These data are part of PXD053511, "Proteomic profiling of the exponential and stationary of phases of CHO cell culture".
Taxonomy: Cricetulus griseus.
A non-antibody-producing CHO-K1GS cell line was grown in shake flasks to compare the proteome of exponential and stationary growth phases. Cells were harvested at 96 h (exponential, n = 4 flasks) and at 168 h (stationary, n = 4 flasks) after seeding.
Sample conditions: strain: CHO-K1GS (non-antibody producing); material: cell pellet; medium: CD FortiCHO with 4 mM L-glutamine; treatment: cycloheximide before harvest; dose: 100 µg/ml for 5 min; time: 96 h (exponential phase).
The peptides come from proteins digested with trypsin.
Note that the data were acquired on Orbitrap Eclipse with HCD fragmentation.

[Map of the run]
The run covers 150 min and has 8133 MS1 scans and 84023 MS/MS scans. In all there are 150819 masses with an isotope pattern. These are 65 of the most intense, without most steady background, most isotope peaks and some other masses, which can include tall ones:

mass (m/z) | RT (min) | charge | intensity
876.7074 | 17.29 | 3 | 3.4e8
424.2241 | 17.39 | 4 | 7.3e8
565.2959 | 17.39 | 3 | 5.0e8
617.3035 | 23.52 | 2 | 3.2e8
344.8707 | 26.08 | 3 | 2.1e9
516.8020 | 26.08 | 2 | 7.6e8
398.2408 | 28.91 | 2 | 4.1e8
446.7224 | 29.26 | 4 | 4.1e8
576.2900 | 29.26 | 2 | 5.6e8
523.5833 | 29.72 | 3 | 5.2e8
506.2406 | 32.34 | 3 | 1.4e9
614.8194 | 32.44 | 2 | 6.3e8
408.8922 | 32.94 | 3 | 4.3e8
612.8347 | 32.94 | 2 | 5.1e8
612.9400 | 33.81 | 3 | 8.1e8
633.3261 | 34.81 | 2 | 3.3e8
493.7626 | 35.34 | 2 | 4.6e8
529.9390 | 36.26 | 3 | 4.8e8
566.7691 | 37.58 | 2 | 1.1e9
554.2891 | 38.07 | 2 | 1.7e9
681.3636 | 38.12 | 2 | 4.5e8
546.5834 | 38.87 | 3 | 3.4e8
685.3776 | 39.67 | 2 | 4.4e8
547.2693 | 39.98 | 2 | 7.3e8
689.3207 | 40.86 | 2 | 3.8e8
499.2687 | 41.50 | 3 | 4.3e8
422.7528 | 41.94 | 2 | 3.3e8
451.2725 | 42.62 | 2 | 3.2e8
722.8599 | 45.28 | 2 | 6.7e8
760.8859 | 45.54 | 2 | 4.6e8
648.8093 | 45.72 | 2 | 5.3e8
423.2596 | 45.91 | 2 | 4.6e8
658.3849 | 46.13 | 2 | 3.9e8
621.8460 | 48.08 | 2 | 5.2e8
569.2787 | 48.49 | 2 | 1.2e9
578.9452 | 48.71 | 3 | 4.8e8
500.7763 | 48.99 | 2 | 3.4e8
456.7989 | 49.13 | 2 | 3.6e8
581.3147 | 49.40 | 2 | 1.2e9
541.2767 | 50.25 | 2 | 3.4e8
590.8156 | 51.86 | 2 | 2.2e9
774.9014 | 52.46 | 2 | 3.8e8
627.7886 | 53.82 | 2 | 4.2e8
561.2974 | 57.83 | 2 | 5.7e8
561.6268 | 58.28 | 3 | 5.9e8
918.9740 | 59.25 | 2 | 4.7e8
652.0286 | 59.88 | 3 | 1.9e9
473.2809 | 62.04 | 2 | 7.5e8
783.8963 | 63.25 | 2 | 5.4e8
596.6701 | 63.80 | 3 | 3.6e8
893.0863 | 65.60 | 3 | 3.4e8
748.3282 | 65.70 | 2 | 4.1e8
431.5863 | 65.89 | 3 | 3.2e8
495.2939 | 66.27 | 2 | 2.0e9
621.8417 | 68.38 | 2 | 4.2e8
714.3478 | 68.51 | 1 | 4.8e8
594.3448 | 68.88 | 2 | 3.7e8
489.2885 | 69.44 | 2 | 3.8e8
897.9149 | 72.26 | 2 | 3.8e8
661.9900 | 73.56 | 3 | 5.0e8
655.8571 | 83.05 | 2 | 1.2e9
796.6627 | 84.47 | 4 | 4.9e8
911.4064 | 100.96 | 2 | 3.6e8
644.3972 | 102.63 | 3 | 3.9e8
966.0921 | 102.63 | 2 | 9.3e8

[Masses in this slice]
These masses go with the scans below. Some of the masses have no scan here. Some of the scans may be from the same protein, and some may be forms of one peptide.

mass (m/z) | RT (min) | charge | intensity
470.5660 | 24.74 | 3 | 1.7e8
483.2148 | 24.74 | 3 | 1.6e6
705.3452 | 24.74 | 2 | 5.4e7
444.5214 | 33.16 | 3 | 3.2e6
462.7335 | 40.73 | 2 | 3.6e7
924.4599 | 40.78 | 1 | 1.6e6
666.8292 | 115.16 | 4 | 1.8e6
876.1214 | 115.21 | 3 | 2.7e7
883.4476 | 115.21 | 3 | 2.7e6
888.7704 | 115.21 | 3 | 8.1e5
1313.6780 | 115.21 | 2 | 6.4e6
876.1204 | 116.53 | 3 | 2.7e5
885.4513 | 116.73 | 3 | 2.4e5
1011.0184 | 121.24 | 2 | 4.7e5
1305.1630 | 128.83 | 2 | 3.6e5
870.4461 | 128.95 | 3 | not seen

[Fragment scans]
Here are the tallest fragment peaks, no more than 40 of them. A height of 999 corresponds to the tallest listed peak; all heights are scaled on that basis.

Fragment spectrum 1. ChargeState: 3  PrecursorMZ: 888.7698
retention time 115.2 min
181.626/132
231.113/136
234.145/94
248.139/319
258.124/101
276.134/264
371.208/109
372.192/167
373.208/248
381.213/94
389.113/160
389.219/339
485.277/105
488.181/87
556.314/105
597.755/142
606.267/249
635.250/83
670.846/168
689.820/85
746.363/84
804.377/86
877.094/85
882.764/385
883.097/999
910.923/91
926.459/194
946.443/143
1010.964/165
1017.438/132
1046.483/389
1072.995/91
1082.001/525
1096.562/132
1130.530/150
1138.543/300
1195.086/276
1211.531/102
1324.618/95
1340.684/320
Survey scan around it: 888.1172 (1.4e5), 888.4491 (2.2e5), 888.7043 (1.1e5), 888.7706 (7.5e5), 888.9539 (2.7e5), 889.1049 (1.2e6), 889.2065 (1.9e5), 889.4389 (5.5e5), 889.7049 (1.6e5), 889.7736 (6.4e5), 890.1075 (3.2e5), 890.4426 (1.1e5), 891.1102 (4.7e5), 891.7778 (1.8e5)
What it could be: {"QFLLAAEAVDDIPFGITSNSGVFSK and a calcium ion in place of two protons (+37.947 Da), position not fixed by the fragments": "90%"}
Peak assignments:
ion	m/z
y2	234.145
y3	381.213
y9	926.459
y11	1096.562
y13	1340.684
y13(2+)	670.846
y17(2+)	910.923
y18(2+)	946.443
y19(2+)	1010.964
y20(2+)	1046.483
y21(2+)	1082.001
y22(2+)	1138.543
y23(2+)	1195.086
b2	276.134
b3	389.219
b11	1211.531
b12	1324.618
y21-H2O(2+)	1072.995
b2-H2O	258.124
b3-H2O	371.208
b3-NH3	372.192
b4-NH3	485.277
b5-NH3	556.314
a2	248.139
precursor-H2O(3+)	882.764
precursor-NH3(3+)	883.097

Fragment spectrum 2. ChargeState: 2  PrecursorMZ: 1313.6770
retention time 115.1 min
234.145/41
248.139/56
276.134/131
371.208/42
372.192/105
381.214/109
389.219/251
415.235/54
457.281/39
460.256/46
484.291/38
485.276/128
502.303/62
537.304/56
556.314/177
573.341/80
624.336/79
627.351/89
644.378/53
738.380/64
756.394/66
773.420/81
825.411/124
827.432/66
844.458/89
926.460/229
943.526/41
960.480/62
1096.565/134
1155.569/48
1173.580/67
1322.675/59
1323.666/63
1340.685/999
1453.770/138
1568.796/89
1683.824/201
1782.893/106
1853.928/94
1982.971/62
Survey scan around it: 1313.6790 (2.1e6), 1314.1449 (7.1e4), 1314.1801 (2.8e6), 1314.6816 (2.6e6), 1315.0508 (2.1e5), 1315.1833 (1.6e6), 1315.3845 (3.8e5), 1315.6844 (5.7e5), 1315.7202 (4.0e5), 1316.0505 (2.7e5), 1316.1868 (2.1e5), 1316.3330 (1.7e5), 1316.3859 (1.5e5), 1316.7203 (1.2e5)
Against scan 1, this peptide measures about 37.95 Da lighter. Shared peaks include that scan's b2, b3, y2, y3, y9, y11 and y13. Shifted by that mass: that scan's b11 to 1173.580.
What it could be: {"QFLLAAEAVDDIPFGITSNSGVFSK": "99%"}
Peak assignments:
ion	m/z
y2	234.145
y3	381.214
y5	537.304
y6	624.336
y7	738.380
y8	825.411
y9	926.460
y11	1096.565
y13	1340.685
y14	1453.770
y15	1568.796
y16	1683.824
y17	1782.893
y18	1853.928
y19	1982.971
b2	276.134
b3	389.219
b4	502.303
b5	573.341
b6	644.378
b7	773.420
b8	844.458
b9	943.526
b11	1173.580
y13-H2O	1322.675
y13-NH3	1323.666
b3-H2O	371.208
b3-NH3	372.192
b4-H2O	484.291
b4-NH3	485.276
b5-NH3	556.314
b6-NH3	627.351
b7-NH3	756.394
b8-NH3	827.432
b11-H2O	1155.569
a2	248.139
IPFG internal	415.235

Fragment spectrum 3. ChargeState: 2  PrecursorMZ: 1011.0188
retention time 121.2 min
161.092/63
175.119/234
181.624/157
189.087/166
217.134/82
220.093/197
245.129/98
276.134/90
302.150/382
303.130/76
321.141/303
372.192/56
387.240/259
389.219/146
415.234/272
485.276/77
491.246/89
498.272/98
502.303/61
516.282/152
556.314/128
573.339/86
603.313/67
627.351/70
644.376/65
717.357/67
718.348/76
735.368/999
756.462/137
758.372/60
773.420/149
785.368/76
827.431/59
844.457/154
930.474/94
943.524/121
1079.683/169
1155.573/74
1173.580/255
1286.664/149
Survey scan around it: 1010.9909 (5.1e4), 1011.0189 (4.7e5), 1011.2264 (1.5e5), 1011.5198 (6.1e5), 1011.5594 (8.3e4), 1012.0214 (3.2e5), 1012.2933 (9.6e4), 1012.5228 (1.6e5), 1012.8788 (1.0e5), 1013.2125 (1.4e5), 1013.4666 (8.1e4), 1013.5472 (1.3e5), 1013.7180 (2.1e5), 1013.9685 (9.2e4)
Relative to scan 2, the neutral mass is about 605.32 Da lighter. Recurring here: scan 2's b3, b4, b5, b6, b7, b8, b9 and b11. Moved by the same mass: scan 2's y8 to 220.093 (y2 here), y9 to 321.141 (y3 here), y11 to 491.246 (y5 here), y13 to 735.368 (y7 here).
What it could be: {"QFLLAAEAVDDIPFGITSN": "99%"}
Peak assignments:
ion	m/z
y2	220.093
y3	321.141
y5	491.246
y7	735.368
b2	276.134
b3	389.219
b4	502.303
b5	573.339
b6	644.376
b7	773.420
b8	844.457
b9	943.524
b11	1173.580
b12	1286.664
y3-H2O	303.130
y7-H2O	717.357
y7-NH3	718.348
b3-NH3	372.192
b4-NH3	485.276
b5-NH3	556.314
b6-NH3	627.351
b8-NH3	827.431
b11-H2O	1155.573
TS-CO internal	161.092
TS internal	189.087
PF-CO internal	217.134
PF internal	245.129
PFG internal	302.150
IPFG internal	415.234
PFGIT internal	516.282
PFGITS internal	603.313

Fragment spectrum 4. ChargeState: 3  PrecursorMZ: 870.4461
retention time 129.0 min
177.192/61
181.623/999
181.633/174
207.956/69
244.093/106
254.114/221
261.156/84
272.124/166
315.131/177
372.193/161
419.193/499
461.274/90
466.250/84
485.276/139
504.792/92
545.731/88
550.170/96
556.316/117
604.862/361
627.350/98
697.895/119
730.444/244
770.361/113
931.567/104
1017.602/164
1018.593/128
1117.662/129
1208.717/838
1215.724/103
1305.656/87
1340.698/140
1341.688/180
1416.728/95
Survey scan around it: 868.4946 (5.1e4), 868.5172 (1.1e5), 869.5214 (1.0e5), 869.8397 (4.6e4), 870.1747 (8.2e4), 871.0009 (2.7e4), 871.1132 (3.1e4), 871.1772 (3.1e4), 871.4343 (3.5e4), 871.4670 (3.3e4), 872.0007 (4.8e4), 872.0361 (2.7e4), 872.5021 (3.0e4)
Relative to scan 2, the neutral mass is about 17.02 Da lighter. Shared peaks include that scan's y13. Moved by the same mass: that scan's b3 to 372.193, b4 to 485.276, b5 to 556.316, b6 to 627.350.
What it could be: {"[Gln->pyro-Glu]-QFLLAAEAVDDIPFGITSNSGVFSK": "60%"}
Peak assignments:
ion	m/z
y13	1340.698
b3	372.193
b4	485.276
b5	556.316
b6	627.350
Probable second peptide in the scan: DQAVENILLSPLVVVSSLGLVSLGGK (3+), giving b2 244.093, y3 261.156, b3 315.131, y5 461.274, y8 730.444, y11 1017.602

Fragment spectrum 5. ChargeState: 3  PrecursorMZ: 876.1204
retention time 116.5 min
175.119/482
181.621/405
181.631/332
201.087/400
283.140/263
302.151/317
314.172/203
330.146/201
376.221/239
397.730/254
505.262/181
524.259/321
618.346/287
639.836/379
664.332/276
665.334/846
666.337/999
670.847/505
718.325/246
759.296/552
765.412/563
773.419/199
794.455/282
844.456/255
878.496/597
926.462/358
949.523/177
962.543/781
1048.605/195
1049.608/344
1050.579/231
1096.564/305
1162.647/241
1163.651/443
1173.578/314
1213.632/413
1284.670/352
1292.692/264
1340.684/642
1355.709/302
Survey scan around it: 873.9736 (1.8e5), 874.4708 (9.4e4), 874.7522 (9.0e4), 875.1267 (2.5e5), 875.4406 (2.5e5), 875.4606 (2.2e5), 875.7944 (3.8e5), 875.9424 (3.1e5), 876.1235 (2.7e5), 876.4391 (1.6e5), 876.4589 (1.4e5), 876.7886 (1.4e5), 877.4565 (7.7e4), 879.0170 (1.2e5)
Same neutral mass as scan 2, at another charge. Shared peaks include scan 2's b7, b8, b11, y9, y11 and y13.
What it could be: {"QFLLAAEAVDDIPFGITSNSGVFSK": "90%"}
Peak assignments:
ion	m/z
y9	926.462
y11	1096.564
y13	1340.684
y13(2+)	670.847
b7	773.419
b8	844.456
b11	1173.578

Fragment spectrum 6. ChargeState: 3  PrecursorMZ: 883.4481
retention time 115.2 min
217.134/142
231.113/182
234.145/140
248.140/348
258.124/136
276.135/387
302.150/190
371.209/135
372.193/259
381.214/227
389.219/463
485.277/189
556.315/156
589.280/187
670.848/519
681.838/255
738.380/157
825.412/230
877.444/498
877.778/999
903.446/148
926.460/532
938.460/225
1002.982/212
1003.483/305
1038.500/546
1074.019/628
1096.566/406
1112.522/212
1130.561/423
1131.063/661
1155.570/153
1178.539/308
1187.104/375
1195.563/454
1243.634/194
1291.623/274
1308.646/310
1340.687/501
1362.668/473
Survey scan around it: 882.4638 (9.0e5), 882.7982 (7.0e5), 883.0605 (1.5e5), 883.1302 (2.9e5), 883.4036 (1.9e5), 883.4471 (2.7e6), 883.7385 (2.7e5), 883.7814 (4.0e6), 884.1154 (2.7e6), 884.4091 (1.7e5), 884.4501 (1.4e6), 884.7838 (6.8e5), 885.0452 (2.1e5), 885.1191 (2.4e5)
Compared with scan 2, this peptide measures about 21.98 Da heavier. Shared peaks include that scan's b3, y2, y3, y7, y8, y9, y11 and y13. Shifted by that mass: that scan's b11 to 1195.563.
What it could be: {"QFLLAAEAVDDIPFGITSNSGVFSK + a sodium ion in place of a proton (+21.982 Da) (site open)": "90%"}
Peak assignments:
ion	m/z
y2	234.145
y3	381.214
y7	738.380
y8	825.412
y9	926.460
y11	1096.566
y12	1243.634
y13	1340.687
y13(2+)	670.848
y18(2+)	938.460
y19(2+)	1002.982
y20(2+)	1038.500
y21(2+)	1074.019
y22(2+)	1130.561
y23(2+)	1187.104
b2	276.135
b3	389.219
b11	1195.563
b12	1308.646
b2-H2O	258.124
b3-H2O	371.209
b3-NH3	372.193
b4-NH3	485.277
b5-NH3	556.315
b11-NH3	1178.539
b12-NH3	1291.623
a2	248.140
precursor-H2O(3+)	877.444
precursor-NH3(3+)	877.778
PFG internal	302.150
y19(2+) iso1	1003.483
y22(2+) iso1	1131.063

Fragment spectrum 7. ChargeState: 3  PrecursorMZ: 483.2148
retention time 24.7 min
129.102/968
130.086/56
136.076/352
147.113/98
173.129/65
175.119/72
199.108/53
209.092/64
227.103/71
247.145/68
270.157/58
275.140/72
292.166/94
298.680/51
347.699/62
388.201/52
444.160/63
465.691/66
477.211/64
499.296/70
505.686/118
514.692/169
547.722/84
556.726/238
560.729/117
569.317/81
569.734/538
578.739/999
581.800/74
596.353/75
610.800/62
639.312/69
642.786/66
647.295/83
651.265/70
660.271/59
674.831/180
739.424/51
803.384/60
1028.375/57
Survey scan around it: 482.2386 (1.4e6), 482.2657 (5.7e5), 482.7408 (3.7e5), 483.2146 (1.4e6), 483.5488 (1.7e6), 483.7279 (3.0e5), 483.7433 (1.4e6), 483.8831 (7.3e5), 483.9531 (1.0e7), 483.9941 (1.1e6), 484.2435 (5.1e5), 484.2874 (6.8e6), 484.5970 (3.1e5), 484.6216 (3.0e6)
What it could be: {"YKPESDELTAEK plus a calcium ion in place of two protons (+37.947 Da), site not determined": "40%"}
Peak assignments:
ion	m/z
y1	147.113
y8(2+)	465.691
y10(2+)	578.739
y11(2+)	642.786
b2	292.166
b7(2+)	444.160
b11(2+)	651.265
y1-H2O	129.102
y1-NH3	130.086
y10-H2O(2+)	569.734
b2-NH3	275.140
precursor-H2O(3+)	477.211
PE-CO internal	199.108
PE-H2O internal	209.092
PE internal	227.103
immonium Y	136.076

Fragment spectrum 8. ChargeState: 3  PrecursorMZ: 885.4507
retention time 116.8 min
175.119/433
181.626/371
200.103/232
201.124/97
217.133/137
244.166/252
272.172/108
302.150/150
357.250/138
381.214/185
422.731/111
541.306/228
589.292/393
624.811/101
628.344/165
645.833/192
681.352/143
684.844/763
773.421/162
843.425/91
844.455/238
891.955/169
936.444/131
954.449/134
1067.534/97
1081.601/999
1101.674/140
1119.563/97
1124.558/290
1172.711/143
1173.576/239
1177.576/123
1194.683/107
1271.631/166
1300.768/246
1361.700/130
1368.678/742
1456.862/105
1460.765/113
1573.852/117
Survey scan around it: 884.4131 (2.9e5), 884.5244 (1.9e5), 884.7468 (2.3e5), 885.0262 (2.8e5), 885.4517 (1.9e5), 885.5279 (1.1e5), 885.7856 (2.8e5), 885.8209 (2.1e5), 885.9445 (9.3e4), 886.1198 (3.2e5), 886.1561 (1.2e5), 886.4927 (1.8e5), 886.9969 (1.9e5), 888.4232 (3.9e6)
What it could be: {"QFLLAAEAVDDIPFGITS[Formyl]NSGVFSK": "15%", "QFLLAAEAVDDIPFGITSNS[Formyl]GVFSK": "15%", "QFLLAAEAVDDIPFGIT[Formyl]SNSGVFSK": "10%"}
Localization is not certain.
Peak assignments (top candidate):
ion	m/z
y3	381.214
y9	954.449
y10	1067.534
y11	1124.558
y12	1271.631
y13	1368.678
y13(2+)	684.844
b7	773.421
b8	844.455
b11	1173.576
y9-H2O	936.444
PFG internal	302.150

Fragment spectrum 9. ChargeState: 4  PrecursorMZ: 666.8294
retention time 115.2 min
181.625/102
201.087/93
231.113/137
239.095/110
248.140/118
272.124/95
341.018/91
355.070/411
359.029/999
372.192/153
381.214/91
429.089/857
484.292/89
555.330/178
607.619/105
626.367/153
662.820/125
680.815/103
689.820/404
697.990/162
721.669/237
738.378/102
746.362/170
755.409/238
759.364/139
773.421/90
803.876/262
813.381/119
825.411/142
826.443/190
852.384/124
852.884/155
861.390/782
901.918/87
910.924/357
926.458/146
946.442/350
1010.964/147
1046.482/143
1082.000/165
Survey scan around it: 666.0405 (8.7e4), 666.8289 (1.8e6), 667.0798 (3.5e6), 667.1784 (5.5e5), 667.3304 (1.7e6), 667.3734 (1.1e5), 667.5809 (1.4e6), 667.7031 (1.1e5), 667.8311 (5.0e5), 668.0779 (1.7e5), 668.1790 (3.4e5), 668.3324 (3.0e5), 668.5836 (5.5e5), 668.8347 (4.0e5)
The same neutral mass and time as scan 1, whose y3, y9, y17(2+), y18(2+), y19(2+), y20(2+) and y21(2+) are here too. So this is probably the same peptide, although on its own this scan gives no match.
What it could be: none found

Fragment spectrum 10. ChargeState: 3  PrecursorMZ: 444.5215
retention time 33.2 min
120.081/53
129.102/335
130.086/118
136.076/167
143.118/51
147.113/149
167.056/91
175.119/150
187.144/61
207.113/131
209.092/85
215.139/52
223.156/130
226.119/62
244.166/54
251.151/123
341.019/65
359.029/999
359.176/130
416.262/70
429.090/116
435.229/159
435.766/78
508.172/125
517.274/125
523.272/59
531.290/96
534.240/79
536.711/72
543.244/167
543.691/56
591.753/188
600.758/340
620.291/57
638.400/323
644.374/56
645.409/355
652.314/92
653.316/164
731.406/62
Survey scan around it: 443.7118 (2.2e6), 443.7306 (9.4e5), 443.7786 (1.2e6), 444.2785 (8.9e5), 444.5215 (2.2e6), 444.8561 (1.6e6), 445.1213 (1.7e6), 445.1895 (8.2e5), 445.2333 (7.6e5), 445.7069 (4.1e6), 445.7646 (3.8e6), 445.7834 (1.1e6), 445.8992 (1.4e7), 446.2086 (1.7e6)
What it could be: {"MDSTANEVEAVK + a calcium ion in place of two protons (+37.947 Da) (site open)": "40%"}
Peak assignments:
ion	m/z
y1	147.113
y10(2+)	543.244
y11(2+)	600.758
y1-H2O	129.102
y1-NH3	130.086
y10-H2O(2+)	534.240
y11-H2O(2+)	591.753

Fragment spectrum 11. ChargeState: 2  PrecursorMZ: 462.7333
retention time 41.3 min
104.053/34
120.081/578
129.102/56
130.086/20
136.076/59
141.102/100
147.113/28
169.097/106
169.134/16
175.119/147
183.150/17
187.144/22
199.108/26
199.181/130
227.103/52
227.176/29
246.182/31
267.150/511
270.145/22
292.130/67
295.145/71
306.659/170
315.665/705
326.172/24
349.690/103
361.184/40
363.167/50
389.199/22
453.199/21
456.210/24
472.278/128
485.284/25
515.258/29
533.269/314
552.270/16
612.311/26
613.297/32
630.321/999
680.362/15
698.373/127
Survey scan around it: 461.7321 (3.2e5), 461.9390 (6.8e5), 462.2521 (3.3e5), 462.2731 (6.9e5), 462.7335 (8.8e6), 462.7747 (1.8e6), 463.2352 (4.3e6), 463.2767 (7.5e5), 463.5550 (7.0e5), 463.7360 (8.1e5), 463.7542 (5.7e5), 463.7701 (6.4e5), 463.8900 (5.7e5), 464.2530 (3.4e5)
What it could be: {"FFPATADR": "99%"}
Peak assignments:
ion	m/z
y1	175.119
y3	361.184
y5	533.269
y6	630.321
y6(2+)	315.665
y7(2+)	389.199
b2	295.145
y5-H2O	515.258
y6-H2O	612.311
y6-NH3	613.297
y6-H2O(2+)	306.659
a2	267.150
PA-CO internal	141.102
PA internal	169.097
PAT internal	270.145
PATAD internal	456.210
immonium F	120.081

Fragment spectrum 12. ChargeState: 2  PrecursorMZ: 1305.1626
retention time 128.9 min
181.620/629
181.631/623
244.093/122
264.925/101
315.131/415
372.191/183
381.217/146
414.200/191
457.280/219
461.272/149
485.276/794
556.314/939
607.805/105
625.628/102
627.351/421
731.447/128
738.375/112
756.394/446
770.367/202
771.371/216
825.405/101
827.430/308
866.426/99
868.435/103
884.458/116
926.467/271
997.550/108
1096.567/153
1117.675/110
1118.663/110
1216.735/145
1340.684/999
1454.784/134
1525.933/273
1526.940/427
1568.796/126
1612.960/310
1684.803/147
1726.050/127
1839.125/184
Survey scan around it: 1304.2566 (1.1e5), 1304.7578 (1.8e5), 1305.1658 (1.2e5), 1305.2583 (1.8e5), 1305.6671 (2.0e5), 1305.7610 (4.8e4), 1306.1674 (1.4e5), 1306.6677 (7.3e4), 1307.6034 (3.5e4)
Compared with scan 5, this peptide measures about 17.03 Da lighter. The peaks in common include that scan's y9, y11 and y13. Shifted by that mass: scan 5's b7 to 756.394, b8 to 827.430.
What it could be: {"[Gln->pyro-Glu]-QFLLAAEAVDDIPFGITSNSGVFSK": "99%"}
Peak assignments:
ion	m/z
y3	381.217
y7	738.375
y8	825.405
y9	926.467
y11	1096.567
y13	1340.684
y15	1568.796
b3	372.191
b4	485.276
b5	556.314
b6	627.351
b7	756.394
b8	827.430
a4	457.280
Probable second peptide in the scan: DQAVENILLSPLVVVSSLGLVSLGGK (2+), giving b2 244.093, b3 315.131, b4 414.200, y5 461.272, b7 770.367

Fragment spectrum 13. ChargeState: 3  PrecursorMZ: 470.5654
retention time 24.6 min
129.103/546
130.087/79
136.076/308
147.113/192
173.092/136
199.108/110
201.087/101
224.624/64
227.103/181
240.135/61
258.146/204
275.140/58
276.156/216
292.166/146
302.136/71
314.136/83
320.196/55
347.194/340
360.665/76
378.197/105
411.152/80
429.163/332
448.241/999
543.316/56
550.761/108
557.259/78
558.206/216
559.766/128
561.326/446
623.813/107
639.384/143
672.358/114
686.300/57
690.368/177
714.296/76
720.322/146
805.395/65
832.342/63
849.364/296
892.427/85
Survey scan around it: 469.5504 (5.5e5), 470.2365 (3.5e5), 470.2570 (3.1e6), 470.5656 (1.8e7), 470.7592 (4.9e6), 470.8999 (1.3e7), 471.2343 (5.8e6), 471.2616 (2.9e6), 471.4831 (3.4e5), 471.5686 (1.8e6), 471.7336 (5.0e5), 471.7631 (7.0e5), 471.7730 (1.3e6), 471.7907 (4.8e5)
What it could be: {"YKPESDELTAEK": "99%"}
Peak assignments:
ion	m/z
y1	147.113
y2	276.156
y3	347.194
y4	448.241
y4(2+)	224.624
y5	561.326
y6	690.368
y7	805.395
y8	892.427
y10(2+)	559.766
y11(2+)	623.813
b2	292.166
b6	720.322
b6(2+)	360.665
b7	849.364
y1-H2O	129.103
y1-NH3	130.087
y2-H2O	258.146
y5-H2O	543.316
y6-H2O	672.358
y10-H2O(2+)	550.761
b2-NH3	275.140
b7-NH3	832.342
TA internal	173.092
PE-CO internal	199.108
AE internal	201.087
PE internal	227.103
TAE internal	302.136
PES internal	314.136
PESD internal	429.163
PESDE internal	558.206
immonium Y	136.076

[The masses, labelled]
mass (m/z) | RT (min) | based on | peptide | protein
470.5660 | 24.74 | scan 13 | YKPESDELTAEK | P4HB
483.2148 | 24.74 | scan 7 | YKPESDELTAEK and a calcium ion in place of two protons (+37.947 Da), position not fixed by the fragments (only a guess) | P4HB, if the peptide is right
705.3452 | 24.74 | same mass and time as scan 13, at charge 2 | YKPESDELTAEK | P4HB
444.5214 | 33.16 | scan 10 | MDSTANEVEAVK, carrying a calcium ion in place of two protons (+37.947 Da) at an undetermined site (only a guess) | P4HB, if the peptide is right
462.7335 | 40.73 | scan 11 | FFPATADR | P4HB
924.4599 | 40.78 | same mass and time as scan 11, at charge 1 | FFPATADR | P4HB
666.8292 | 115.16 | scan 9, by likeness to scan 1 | QFLLAAEAVDDIPFGITSNSGVFSK with a calcium ion in place of two protons (+37.947 Da); the site is not settled | P4HB
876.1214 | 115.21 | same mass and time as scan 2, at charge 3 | QFLLAAEAVDDIPFGITSNSGVFSK | P4HB
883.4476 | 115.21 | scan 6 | QFLLAAEAVDDIPFGITSNSGVFSK, carrying a sodium ion in place of a proton (+21.982 Da) at an undetermined site | P4HB
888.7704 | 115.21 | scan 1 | QFLLAAEAVDDIPFGITSNSGVFSK with a calcium ion in place of two protons (+37.947 Da); the site is not settled | P4HB
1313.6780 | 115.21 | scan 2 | QFLLAAEAVDDIPFGITSNSGVFSK | P4HB
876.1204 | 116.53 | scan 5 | QFLLAAEAVDDIPFGITSNSGVFSK | P4HB
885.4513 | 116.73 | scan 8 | QFLLAAEAVDDIPFGITS[Formyl]NSGVFSK (only a guess) | P4HB, if the peptide is right
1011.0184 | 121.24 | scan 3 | QFLLAAEAVDDIPFGITSN | P4HB
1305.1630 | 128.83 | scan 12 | [Gln->pyro-Glu]-QFLLAAEAVDDIPFGITSNSGVFSK | P4HB
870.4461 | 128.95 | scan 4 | [Gln->pyro-Glu]-QFLLAAEAVDDIPFGITSNSGVFSK (uncertain) | P4HB, if the peptide is right

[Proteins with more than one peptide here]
- Scans 1, 2, 3, 5, 6, 11, 12 and 13: 4 peptides of Protein disulfide-isomerase (P4HB, Q8R4U2). These scans cover residues 173-197, 329-340 and 447-454 of its 509 residues. Scans 4, 7, 8 and 10 may belong here too.